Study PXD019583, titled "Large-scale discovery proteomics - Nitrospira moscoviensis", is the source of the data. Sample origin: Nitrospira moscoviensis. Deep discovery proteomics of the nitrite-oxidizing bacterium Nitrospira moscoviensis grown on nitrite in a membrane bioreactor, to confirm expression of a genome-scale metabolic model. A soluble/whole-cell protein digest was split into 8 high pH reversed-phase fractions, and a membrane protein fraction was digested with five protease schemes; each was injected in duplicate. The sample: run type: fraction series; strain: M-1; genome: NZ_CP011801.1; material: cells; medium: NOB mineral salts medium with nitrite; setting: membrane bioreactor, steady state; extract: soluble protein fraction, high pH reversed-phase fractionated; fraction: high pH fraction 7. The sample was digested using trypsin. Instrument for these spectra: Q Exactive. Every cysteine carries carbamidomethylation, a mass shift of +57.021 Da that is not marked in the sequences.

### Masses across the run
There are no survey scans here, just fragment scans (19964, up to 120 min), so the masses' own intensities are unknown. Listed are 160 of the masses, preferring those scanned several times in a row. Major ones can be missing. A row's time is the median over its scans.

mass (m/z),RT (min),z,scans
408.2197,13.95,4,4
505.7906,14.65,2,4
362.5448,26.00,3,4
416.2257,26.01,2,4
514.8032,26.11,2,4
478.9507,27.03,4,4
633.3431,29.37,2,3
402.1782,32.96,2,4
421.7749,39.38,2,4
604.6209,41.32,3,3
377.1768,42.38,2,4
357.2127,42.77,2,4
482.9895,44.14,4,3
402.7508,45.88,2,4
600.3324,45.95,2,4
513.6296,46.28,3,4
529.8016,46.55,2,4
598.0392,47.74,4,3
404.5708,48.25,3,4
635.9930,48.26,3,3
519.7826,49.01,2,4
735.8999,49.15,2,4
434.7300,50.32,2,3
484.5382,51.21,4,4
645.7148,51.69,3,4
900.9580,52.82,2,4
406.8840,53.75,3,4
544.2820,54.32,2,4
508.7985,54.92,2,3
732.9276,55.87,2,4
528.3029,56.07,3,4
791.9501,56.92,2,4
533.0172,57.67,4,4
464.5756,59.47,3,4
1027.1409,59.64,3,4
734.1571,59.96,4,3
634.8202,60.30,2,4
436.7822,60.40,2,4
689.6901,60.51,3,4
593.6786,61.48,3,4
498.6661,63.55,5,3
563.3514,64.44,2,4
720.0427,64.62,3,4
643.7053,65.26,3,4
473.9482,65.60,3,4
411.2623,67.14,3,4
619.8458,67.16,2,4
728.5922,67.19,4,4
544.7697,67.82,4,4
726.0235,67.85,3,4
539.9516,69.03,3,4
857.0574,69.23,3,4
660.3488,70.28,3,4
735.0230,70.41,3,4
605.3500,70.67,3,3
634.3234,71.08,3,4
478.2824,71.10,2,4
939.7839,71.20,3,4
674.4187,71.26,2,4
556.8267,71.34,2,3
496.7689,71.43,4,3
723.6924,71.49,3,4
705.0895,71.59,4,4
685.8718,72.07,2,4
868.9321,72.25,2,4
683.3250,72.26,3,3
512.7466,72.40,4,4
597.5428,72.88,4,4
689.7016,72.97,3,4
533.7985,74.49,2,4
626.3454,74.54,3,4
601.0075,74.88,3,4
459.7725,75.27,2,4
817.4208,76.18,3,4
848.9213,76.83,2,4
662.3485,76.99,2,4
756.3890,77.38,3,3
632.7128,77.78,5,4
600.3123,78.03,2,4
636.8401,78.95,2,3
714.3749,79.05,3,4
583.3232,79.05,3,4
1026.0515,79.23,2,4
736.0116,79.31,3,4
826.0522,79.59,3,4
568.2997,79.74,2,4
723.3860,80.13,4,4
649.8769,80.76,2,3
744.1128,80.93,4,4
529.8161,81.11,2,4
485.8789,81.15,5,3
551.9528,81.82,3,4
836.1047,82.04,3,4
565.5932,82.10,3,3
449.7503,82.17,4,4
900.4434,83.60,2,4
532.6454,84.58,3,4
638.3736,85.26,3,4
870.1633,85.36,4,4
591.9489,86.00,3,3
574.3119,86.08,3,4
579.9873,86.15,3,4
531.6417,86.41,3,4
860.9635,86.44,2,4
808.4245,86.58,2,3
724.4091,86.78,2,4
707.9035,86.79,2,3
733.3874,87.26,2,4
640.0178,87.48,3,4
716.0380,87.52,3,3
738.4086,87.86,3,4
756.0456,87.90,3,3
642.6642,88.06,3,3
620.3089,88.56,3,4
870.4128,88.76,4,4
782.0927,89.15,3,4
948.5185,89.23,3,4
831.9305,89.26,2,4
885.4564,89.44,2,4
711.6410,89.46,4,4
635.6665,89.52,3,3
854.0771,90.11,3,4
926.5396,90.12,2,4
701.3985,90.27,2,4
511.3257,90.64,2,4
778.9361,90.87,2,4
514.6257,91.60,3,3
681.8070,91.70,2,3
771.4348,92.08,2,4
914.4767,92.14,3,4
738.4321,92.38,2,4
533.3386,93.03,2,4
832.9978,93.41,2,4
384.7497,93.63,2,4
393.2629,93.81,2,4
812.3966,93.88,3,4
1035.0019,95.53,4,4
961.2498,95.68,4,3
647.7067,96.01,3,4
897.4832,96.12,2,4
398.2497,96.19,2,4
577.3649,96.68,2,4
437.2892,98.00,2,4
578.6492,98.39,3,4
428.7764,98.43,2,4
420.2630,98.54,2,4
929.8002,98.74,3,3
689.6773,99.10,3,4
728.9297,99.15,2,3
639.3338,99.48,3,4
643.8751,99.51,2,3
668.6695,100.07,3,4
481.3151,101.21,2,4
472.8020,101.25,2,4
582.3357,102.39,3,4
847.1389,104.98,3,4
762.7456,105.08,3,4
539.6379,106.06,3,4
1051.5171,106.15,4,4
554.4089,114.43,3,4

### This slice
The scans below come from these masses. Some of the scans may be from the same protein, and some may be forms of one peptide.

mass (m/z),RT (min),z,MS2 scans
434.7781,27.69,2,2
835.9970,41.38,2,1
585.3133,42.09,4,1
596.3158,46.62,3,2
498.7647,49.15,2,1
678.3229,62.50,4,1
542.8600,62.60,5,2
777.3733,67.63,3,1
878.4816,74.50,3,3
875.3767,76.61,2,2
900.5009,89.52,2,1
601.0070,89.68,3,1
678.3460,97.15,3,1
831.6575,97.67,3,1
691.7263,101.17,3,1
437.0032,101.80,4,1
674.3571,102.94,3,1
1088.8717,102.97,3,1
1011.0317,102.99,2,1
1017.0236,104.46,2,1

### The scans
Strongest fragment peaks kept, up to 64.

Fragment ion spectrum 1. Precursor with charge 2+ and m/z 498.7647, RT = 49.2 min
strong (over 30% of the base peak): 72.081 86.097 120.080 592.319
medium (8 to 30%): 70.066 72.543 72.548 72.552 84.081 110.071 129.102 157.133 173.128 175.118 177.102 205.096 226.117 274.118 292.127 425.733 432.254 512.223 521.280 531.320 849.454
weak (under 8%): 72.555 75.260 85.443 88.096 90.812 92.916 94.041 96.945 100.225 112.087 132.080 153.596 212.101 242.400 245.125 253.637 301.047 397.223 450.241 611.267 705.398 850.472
Rank 1: FGSLAAFQR
Certainty: 99%
From: Putative thiol oxidoreductase, DsbA family, FrnE subfamily (NITMOv2_0012, A0A0K2G672)
What each peak is: [(175.118, "y1 +R"), (450.241, "y3 +FQ"), (521.280, "y4 +A"), (592.319, "y5 +A"), (705.398, "y6 +L"), (849.454, "y8 +GS"), (205.096, "b2 +FG"), (292.127, "b3 +S"), (274.118, "b3-18"), (177.102, "a2"), (86.097, "imm L/I"), (112.087, "imm R-17"), (120.080, "imm F")]

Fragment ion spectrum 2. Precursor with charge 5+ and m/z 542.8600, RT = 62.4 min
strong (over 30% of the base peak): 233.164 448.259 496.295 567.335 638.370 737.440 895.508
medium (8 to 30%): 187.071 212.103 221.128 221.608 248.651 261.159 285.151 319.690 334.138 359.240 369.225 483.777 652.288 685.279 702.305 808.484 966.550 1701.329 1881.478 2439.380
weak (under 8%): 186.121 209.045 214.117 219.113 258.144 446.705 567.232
Rank 1: GEFIDSPHTHGTGCTFASAVAAHLAR
Certainty: 90%
From: hydroxymethylpyrimidine kinase (thiD, A0A0K2G988)
What each peak is: [(359.240, "y3 +LAR"), (496.295, "y4 +H"), (248.651, "y4(2+)"), (567.335, "y5 +A"), (638.370, "y6 +A"), (319.690, "y6(2+)"), (737.440, "y7 +V"), (369.225, "y7(2+)"), (808.484, "y8 +A"), (895.508, "y9 +S"), (448.259, "y9(2+)"), (966.550, "y10 +A"), (483.777, "y10(2+)"), (187.071, "b2 +GE"), (334.138, "b3 +F"), (219.113, "int FA"), (233.164, "int FI-28"), (258.144, "int SAV"), (261.159, "int FI")]

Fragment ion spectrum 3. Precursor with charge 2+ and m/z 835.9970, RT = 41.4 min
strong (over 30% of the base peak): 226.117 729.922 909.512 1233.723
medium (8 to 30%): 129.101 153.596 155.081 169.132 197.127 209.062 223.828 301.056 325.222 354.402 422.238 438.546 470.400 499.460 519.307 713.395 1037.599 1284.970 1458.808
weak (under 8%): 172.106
Rank 1: LVPGAPVKPVPAAEAVR
Certainty: 90%
From: RND efflux system, membrane fusion protein (NITMOv2_0024, A0A0K2G6A9)
What each peak is: [(713.395, "y7"), (909.512, "y9 +PV"), (1037.599, "y10 +K"), (519.307, "y10(2+)"), (1233.723, "y12 +PV"), (729.922, "y15(2+) +PGA"), (155.081, "int PG"), (169.132, "int VP-28"), (197.127, "int VP"), (226.117, "int PGA"), (325.222, "int PVK"), (422.238, "int PGAPV")]

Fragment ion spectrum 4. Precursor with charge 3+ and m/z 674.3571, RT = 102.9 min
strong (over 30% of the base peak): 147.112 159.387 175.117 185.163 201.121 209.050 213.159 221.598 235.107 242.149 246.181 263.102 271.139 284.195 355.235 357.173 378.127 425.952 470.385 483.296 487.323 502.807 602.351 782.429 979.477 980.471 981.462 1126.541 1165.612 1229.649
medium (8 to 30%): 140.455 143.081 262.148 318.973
Rank 1: IVAAQIDAIFDDFDVAAVK
Certainty: 99%
From: hydroxymethylpyrimidine kinase (thiD, A0A0K2G988)
What each peak is: [(147.112, "y1 +K"), (246.181, "y2 +V"), (487.323, "y5 +VAA"), (602.351, "y6 +D"), (979.477, "y9 +DDF"), (1126.541, "y10 +F"), (213.159, "b2 +IV"), (284.195, "b3 +A"), (355.235, "b4 +A"), (483.296, "b5 +Q"), (782.429, "b8 +IDA"), (185.163, "a2"), (143.081, "int AA"), (235.107, "int FD-28"), (242.149, "int QI"), (263.102, "int FD"), (271.139, "int AAQ"), (357.173, "int QID"), (378.127, "int FDD")]

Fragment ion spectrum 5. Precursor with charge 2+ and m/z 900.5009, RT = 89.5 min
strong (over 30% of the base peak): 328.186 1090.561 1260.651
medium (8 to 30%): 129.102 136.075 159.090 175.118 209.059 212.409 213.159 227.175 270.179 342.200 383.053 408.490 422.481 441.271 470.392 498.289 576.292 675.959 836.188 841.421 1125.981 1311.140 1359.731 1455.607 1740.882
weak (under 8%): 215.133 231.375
Rank 1: VDILVGLPTFNNAATVR
Certainty: 90%
From: Glycosyl transferase, family 2 (NITMOv2_3872, A0A0K2GHC9)
What each peak is: [(175.118, "y1 +R"), (1090.561, "y10"), (1359.731, "y13 +VGL"), (328.186, "b3 +VDI"), (441.271, "b4 +L"), (213.159, "int LV"), (227.175, "int IL"), (270.179, "int LVG"), (342.200, "int DIL")]

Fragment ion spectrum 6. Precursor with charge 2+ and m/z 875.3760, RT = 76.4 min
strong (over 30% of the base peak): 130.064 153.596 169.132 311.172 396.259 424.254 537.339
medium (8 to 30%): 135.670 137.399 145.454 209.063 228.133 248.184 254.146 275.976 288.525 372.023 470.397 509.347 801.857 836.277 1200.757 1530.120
Rank 1: no peptide assigned

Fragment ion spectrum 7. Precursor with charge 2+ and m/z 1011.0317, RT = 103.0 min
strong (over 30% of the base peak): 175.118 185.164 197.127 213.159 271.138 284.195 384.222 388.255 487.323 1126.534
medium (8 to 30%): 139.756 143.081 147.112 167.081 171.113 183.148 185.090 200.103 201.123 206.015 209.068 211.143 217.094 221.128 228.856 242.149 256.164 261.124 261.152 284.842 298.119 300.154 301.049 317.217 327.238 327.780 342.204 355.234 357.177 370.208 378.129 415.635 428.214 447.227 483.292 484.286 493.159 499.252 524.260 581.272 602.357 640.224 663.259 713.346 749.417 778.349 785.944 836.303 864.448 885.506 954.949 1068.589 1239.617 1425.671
The same neutral mass as scan 4, at another charge and at about the same time. Shared peaks include scan 4's b2, b3, b4, b5, y1, y5, y6 and y10.
Rank 1: IVAAQIDAIFDDFDVAAVK
Certainty: 99%
From: hydroxymethylpyrimidine kinase (thiD, A0A0K2G988)
What each peak is: [(147.112, "y1 +K"), (317.217, "y3 +AV"), (388.255, "y4 +A"), (487.323, "y5 +V"), (602.357, "y6 +D"), (749.417, "y7 +F"), (864.448, "y8 +D"), (1126.534, "y10 +FD"), (1239.617, "y11 +I"), (1425.671, "y13 +DA"), (713.346, "y13(2+)"), (213.159, "b2 +IV"), (284.195, "b3 +A"), (355.234, "b4 +A"), (483.292, "b5 +Q"), (185.164, "a2"), (327.238, "a4"), (242.149, "int VAA"), (271.138, "int AAQ"), (300.154, "int IDA"), (357.177, "int QID"), (370.208, "int VAAQ"), (378.129, "int FDD"), (384.222, "int AAQI"), (428.214, "int AQID"), (493.159, "int DDFD")]

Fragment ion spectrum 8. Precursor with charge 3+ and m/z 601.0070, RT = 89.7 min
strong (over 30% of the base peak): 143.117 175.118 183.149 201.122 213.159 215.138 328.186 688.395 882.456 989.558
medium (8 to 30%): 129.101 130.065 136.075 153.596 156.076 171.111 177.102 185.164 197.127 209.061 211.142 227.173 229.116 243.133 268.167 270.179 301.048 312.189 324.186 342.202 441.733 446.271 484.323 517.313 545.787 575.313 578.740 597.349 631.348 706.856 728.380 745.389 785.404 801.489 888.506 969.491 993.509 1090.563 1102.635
Rank 1: VDILVGLPTFNNAATVR isolated at M+1
Certainty: 99%
From: Glycosyl transferase, family 2 (NITMOv2_3872, A0A0K2GHC9)
What each peak is: [(175.118, "y1 +R"), (446.271, "y4 +ATV"), (517.313, "y5 +A"), (631.348, "y6 +N"), (745.389, "y7 +N"), (993.509, "y9 +TF"), (1090.563, "y10 +P"), (545.787, "y10(2+)"), (328.186, "b3 +VDI"), (597.349, "b6 +LVG"), (268.167, "int GLP"), (270.179, "int LVG"), (312.189, "int LPT"), (342.202, "int DIL")]

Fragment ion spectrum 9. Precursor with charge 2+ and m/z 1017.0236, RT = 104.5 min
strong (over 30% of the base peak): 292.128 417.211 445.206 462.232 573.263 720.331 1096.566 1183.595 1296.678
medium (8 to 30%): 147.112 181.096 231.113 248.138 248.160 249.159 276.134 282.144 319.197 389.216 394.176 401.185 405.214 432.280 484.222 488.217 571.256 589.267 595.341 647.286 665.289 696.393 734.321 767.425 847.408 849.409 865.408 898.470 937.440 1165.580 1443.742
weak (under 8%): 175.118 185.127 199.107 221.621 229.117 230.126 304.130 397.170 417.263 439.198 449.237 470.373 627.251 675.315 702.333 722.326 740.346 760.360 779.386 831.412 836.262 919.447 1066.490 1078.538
Rank 1: QGLYQFISPTMATYLATK
Certainty: 99%
From: PIN domain-containing protein (NITMOv2_3173, A0A0K2GG26)
What each peak is: [(147.112, "y1 +K"), (248.160, "y2 +T"), (319.197, "y3 +A"), (432.280, "y4 +L"), (595.341, "y5 +Y"), (696.393, "y6 +T"), (767.425, "y7 +A"), (898.470, "y8 +M"), (1096.566, "y10 +PT"), (1183.595, "y11 +S"), (1296.678, "y12 +I"), (1443.742, "y13 +F"), (462.232, "b4"), (1165.580, "y11-18"), (282.144, "b3-17"), (445.206, "b4-17"), (573.263, "b5-17"), (720.331, "b6-17"), (181.096, "int PT-18"), (185.127, "int LA"), (199.107, "int PT"), (248.138, "int QF-28"), (276.134, "int QF"), (292.128, "int YQ"), (304.130, "int TMA"), (389.216, "int QFI"), (401.185, "int PTMA"), (405.214, "int LYQ"), (439.198, "int YQF"), (449.237, "int ATYL"), (665.289, "int PTMATY")]

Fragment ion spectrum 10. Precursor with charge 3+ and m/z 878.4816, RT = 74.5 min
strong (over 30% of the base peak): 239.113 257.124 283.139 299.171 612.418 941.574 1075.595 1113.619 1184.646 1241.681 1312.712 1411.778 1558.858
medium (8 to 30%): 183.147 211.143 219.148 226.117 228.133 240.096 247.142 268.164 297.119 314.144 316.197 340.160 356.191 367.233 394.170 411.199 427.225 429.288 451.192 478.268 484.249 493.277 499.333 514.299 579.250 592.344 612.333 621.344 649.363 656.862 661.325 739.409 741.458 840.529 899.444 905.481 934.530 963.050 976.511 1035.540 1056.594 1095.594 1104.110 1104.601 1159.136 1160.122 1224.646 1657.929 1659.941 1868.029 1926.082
Rank 1: AVQQGPQGPIVFVAGAGDTVEIRPVK
Certainty: 99%
From: RND efflux system, membrane fusion protein (NITMOv2_0024, A0A0K2G6A9)
What each peak is: [(499.333, "y4"), (612.418, "y5 +I"), (741.458, "y6 +E"), (840.529, "y7 +V"), (941.574, "y8 +T"), (1056.594, "y9 +D"), (1113.619, "y10 +G"), (1184.646, "y11 +A"), (1241.681, "y12 +G"), (621.344, "y12(2+)"), (1312.712, "y13 +A"), (656.862, "y13(2+)"), (1411.778, "y14 +V"), (1558.858, "y15 +F"), (1657.929, "y16 +V"), (1868.029, "y18 +PI"), (934.530, "y18(2+)"), (963.050, "y19(2+) +G"), (1104.110, "y22(2+) +GPQ"), (299.171, "b3 +AVQ"), (427.225, "b4 +Q"), (484.249, "b5 +G"), (976.511, "b10"), (1075.595, "b11 +V"), (1095.594, "y10-18"), (1224.646, "y12-17"), (612.333, "y12-18(2+)"), (1159.136, "y23-18(2+)"), (183.147, "int PI-28"), (211.143, "int PI"), (219.148, "int VF-28"), (226.117, "int PQ"), (228.133, "int VQ"), (247.142, "int VF"), (257.124, "int QQ"), (268.164, "int GPI"), (283.139, "int QGP"), (314.144, "int QQG"), (340.160, "int GPQG"), (356.191, "int VQQ"), (367.233, "int GPIV"), (411.199, "int QQGP"), (493.277, "int PQGPI"), (592.344, "int PQGPIV")]

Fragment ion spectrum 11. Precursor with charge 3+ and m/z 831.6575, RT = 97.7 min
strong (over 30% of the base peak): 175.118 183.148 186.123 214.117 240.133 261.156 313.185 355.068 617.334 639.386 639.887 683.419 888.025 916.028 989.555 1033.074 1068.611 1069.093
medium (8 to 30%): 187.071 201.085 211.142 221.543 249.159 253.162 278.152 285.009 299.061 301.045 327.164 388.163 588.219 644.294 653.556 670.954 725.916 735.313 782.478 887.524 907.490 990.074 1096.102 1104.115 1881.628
Rank 1: unidentified

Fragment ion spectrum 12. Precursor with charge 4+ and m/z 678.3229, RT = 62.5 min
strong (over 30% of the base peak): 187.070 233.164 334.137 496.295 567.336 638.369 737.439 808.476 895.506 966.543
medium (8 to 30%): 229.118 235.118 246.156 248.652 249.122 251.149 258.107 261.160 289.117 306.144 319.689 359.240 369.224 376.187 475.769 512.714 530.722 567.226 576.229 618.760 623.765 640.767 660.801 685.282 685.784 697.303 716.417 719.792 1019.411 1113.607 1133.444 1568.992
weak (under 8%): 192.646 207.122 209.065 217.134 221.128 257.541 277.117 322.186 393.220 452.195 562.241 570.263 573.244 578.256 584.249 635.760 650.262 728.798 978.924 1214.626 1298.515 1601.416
Same neutral mass as scan 2, at another charge and at about the same time. The peaks in common include scan 2's y5, y6, y6(2+), y7, y7(2+), y8, y9 and y10.
Rank 1: GEFIDSPHTHGTGCTFASAVAAHLAR
Certainty: 99%
From: hydroxymethylpyrimidine kinase (thiD, A0A0K2G988)
What each peak is: [(246.156, "y2 +AR"), (359.240, "y3 +L"), (496.295, "y4 +H"), (248.652, "y4(2+)"), (567.336, "y5 +A"), (638.369, "y6 +A"), (319.689, "y6(2+)"), (737.439, "y7 +V"), (369.224, "y7(2+)"), (808.476, "y8 +A"), (895.506, "y9 +S"), (966.543, "y10 +A"), (1113.607, "y11 +F"), (187.070, "b2 +GE"), (334.137, "b3 +F"), (562.241, "b5 +ID"), (306.144, "a3"), (207.122, "int PH-28"), (221.128, "int TF-28"), (229.118, "int ID"), (233.164, "int FI-28"), (235.118, "int PH"), (249.122, "int TF"), (251.149, "int HL"), (261.160, "int FI"), (277.117, "int EF"), (322.186, "int AHL"), (376.187, "int FID"), (393.220, "int AAHL")]

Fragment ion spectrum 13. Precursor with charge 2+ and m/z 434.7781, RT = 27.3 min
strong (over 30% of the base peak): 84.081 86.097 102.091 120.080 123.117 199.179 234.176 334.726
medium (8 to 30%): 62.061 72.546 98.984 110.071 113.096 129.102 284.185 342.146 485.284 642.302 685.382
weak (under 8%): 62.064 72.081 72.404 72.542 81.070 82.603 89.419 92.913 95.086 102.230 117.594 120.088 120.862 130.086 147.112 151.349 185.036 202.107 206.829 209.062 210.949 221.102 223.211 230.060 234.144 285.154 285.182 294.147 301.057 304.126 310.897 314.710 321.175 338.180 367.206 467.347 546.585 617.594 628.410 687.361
Rank 1: unknown

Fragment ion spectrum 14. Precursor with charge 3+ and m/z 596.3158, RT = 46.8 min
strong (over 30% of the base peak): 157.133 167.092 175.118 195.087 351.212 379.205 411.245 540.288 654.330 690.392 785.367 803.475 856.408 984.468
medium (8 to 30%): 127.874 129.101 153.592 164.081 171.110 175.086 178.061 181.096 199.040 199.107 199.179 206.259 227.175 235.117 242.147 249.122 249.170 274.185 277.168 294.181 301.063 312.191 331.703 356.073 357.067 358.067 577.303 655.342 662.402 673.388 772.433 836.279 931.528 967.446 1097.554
Rank 1: AIGHPTILQAMNEHVR
Certainty: 99%
From: Uncharacterized protein (NITMOv2_1741, A0A0K2GB14)
What each peak is: [(175.118, "y1 +R"), (274.185, "y2 +V"), (411.245, "y3 +H"), (540.288, "y4 +E"), (654.330, "y5 +N"), (785.367, "y6 +M"), (856.408, "y7 +A"), (984.468, "y8 +Q"), (1097.554, "y9 +L"), (242.147, "b3 +AIG"), (379.205, "b4 +H"), (577.303, "b6 +PT"), (690.392, "b7 +I"), (803.475, "b8 +L"), (931.528, "b9 +Q"), (967.446, "y8-17"), (157.133, "a2"), (351.212, "a4"), (167.092, "int GH-28"), (171.110, "int IG"), (181.096, "int PT-18"), (195.087, "int GH"), (199.107, "int PT"), (199.179, "int IL-28"), (227.175, "int IL"), (235.117, "int HP"), (294.181, "int PTI-18"), (312.191, "int PTI")]

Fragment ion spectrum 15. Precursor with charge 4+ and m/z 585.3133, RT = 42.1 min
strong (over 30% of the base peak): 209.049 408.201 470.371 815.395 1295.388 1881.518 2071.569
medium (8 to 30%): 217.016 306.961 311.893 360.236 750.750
Rank 1: no peptide assigned

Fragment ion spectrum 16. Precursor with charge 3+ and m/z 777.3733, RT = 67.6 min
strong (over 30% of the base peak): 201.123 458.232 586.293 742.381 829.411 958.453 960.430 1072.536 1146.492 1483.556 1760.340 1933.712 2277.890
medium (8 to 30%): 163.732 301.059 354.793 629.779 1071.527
Rank 1: ASSWQDREWIIESGVQPGER
Certainty: 90%
From: RND efflux system, membrane fusion protein (NITMOv2_0024, A0A0K2G6A9)
What each peak is: [(458.232, "y4"), (586.293, "y5 +Q"), (742.381, "y7 +GV"), (829.411, "y8 +S"), (958.453, "y9 +E"), (1071.527, "y10 +I"), (1146.492, "b9"), (1072.536, "y10 isotope")]

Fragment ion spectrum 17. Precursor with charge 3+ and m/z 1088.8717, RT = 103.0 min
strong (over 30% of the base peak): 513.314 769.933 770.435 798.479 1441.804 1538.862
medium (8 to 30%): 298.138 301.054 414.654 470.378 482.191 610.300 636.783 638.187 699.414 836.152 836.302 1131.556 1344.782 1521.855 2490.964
Rank 1: AEGVDICFEPTAAAMYPPGFQTIVSVPGIAR
Certainty: 60%
From: Pantothenate synthetase (panC, A0A0K2G7K0), if the peptide is right
What each peak is: [(513.314, "y5"), (699.414, "y7 +SV"), (798.479, "y8 +V"), (1441.804, "y14"), (1538.862, "y15 +P"), (769.933, "y15(2+)"), (1521.855, "y15-17"), (770.435, "y15(2+) isotope")]

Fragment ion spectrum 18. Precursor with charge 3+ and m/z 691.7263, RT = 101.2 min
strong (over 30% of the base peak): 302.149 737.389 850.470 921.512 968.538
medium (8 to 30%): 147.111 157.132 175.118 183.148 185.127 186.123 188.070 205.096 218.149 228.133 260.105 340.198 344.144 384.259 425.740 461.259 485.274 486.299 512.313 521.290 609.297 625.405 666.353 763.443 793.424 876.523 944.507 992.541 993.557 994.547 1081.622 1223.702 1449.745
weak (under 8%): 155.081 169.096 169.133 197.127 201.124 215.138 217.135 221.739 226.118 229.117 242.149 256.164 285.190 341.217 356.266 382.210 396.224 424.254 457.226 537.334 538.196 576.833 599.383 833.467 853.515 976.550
Rank 1: KGVVQILDDLAALAYREAK
Certainty: 99%
From: Viral histone-like protein (hupB, A0A0K2GIF8)
What each peak is: [(147.111, "y1 +K"), (218.149, "y2 +A"), (666.353, "y5 +YRE"), (737.389, "y6 +A"), (850.470, "y7 +L"), (425.740, "y7(2+)"), (921.512, "y8 +A"), (461.259, "y8(2+)"), (992.541, "y9 +A"), (186.123, "b2 +KG"), (285.190, "b3 +V"), (384.259, "b4 +V"), (512.313, "b5 +Q"), (625.405, "b6 +I"), (853.515, "b8 +LD"), (968.538, "b9 +D"), (1081.622, "b10 +L"), (576.833, "b11(2+) +A"), (1223.702, "b12 +A"), (201.124, "y2-17"), (169.096, "b2-17"), (356.266, "a4"), (157.132, "int LA-28"), (185.127, "int LA"), (228.133, "int VQ"), (229.117, "int LD"), (242.149, "int QI"), (256.164, "int GVV"), (341.217, "int VQI"), (344.144, "int LDD"), (457.226, "int ILDD")]

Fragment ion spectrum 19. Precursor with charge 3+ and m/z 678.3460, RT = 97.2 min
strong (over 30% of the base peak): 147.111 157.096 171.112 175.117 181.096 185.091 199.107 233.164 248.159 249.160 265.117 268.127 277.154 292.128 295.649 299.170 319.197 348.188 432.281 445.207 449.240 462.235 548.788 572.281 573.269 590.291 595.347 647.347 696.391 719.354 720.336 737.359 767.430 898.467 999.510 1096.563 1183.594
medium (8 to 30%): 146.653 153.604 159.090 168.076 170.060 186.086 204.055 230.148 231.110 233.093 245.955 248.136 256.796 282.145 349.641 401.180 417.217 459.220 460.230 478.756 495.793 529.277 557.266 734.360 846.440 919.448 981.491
Same neutral mass as scan 9, in a different charge state, but 7 min earlier. Shared peaks include scan 9's y3, y4, y5, y6, y7, y8, y10 and y11.
Rank 1: QGLYQFISPTMATYLATK
Certainty: 90%
From: PIN domain-containing protein (NITMOv2_3173, A0A0K2GG26)
What each peak is: [(147.111, "y1 +K"), (248.159, "y2 +T"), (319.197, "y3 +A"), (432.281, "y4 +L"), (595.347, "y5 +Y"), (696.391, "y6 +T"), (767.430, "y7 +A"), (898.467, "y8 +M"), (999.510, "y9 +T"), (1096.563, "y10 +P"), (548.788, "y10(2+)"), (1183.594, "y11 +S"), (186.086, "b2 +QG"), (299.170, "b3 +L"), (462.235, "b4 +Y"), (590.291, "b5 +Q"), (737.359, "b6 +F"), (230.148, "y2-18"), (981.491, "y9-18"), (168.076, "b2-18"), (282.145, "b3-17"), (445.207, "b4-17"), (572.281, "b5-18"), (573.269, "b5-17"), (719.354, "b6-18"), (720.336, "b6-17"), (157.096, "int SP-28"), (171.112, "int GL"), (181.096, "int PT-18"), (185.091, "int SP"), (199.107, "int PT"), (233.093, "int TM"), (249.160, "int LY-28"), (265.117, "int TY"), (277.154, "int LY"), (292.128, "int YQ"), (348.188, "int FIS"), (449.240, "int ATYL")]

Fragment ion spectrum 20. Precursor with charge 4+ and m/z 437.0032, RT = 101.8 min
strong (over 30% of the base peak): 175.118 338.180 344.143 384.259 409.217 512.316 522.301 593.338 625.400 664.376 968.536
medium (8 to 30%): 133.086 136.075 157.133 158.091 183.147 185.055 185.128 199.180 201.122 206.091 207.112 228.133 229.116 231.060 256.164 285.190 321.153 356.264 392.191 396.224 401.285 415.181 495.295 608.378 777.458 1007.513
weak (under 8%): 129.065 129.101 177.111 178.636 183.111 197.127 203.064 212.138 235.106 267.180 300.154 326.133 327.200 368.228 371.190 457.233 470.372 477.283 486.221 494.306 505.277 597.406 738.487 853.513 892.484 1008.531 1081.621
Against scan 18, this peptide measures about 328.17 Da lighter. The peaks in common include scan 18's b3, b4, b5, b6, b8, b9 and b10. Shifted by that mass: scan 18's y5 to 338.180 (y2 here), y6 to 409.217 (y3 here), y7 to 522.301 (y4 here), y8 to 593.338 (y5 here), y9 to 664.376 (y6 here).
Rank 1: KGVVQILDDLAALAYR
Certainty: 99%
From: Viral histone-like protein (hupB, A0A0K2GIF8)
What each peak is: [(175.118, "y1 +R"), (338.180, "y2 +Y"), (409.217, "y3 +A"), (522.301, "y4 +L"), (593.338, "y5 +A"), (664.376, "y6 +A"), (777.458, "y7 +L"), (892.484, "y8 +D"), (1007.513, "y9 +D"), (285.190, "b3 +KGV"), (384.259, "b4 +V"), (512.316, "b5 +Q"), (625.400, "b6 +I"), (738.487, "b7 +L"), (853.513, "b8 +D"), (968.536, "b9 +D"), (1081.621, "b10 +L"), (158.091, "y1-17"), (321.153, "y2-17"), (392.191, "y3-17"), (505.277, "y4-17"), (267.180, "b3-18"), (494.306, "b5-18"), (495.295, "b5-17"), (608.378, "b6-17"), (356.264, "a4"), (597.406, "a6"), (157.133, "int LA-28"), (185.128, "int LA"), (201.122, "int LD-28"), (203.064, "int DD-28"), (207.112, "int AY-28"), (228.133, "int VQ"), (229.116, "int LD"), (231.060, "int DD"), (235.106, "int AY"), (256.164, "int GVV"), (300.154, "int DLA"), (327.200, "int VVQ"), (344.143, "int LDD"), (371.190, "int DLAA"), (415.181, "int DDLA"), (136.075, "imm Y")]

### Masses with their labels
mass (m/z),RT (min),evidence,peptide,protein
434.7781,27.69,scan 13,unknown,-
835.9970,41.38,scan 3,LVPGAPVKPVPAAEAVR,"RND efflux system, membrane fusion protein (A0A0K2G6A9)"
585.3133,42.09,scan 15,unknown,-
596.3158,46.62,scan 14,AIGHPTILQAMNEHVR,Uncharacterized protein (A0A0K2GB14)
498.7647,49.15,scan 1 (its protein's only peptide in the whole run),FGSLAAFQR,"Putative thiol oxidoreductase, DsbA family, FrnE subfamily (A0A0K2G672) (rests on one peptide)"
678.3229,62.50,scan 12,GEFIDSPHTHGTGCTFASAVAAHLAR,thiD
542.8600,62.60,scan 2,GEFIDSPHTHGTGCTFASAVAAHLAR,thiD
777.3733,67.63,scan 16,ASSWQDREWIIESGVQPGER,"RND efflux system, membrane fusion protein (A0A0K2G6A9)"
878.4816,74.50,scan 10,AVQQGPQGPIVFVAGAGDTVEIRPVK,"RND efflux system, membrane fusion protein (A0A0K2G6A9)"
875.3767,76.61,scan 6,unknown,-
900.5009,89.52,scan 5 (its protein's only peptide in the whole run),VDILVGLPTFNNAATVR,"Glycosyl transferase, family 2 (A0A0K2GHC9) (rests on one peptide)"
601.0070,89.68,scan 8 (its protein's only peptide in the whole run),VDILVGLPTFNNAATVR isolated at M+1,"Glycosyl transferase, family 2 (A0A0K2GHC9) (rests on one peptide)"
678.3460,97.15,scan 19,QGLYQFISPTMATYLATK,PIN domain-containing protein (A0A0K2GG26)
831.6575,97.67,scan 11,unknown,-
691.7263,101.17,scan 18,KGVVQILDDLAALAYREAK,hupB
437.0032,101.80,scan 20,KGVVQILDDLAALAYR,hupB
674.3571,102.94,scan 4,IVAAQIDAIFDDFDVAAVK,thiD
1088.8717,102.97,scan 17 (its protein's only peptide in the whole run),AEGVDICFEPTAAAMYPPGFQTIVSVPGIAR (uncertain),"panC, if the peptide is right (rests on one peptide)"
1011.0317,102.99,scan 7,IVAAQIDAIFDDFDVAAVK,thiD
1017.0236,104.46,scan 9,QGLYQFISPTMATYLATK,PIN domain-containing protein (A0A0K2GG26)

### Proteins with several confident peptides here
- Scans 2, 4, 7 and 12: 2 peptides of hydroxymethylpyrimidine kinase (thiD, A0A0K2G988). These scans cover residues 61-79 and 201-226 of its 266 residues.
- Scans 3, 10 and 16: 3 peptides of RND efflux system, membrane fusion protein (NITMOv2_0024, A0A0K2G6A9). These scans cover residues 317-362 and 371-387 of its 415 residues.
- Scans 18 and 20: 2 peptides of Viral histone-like protein (hupB, A0A0K2GIF8). These scans cover residues 23-41 of its 96 residues.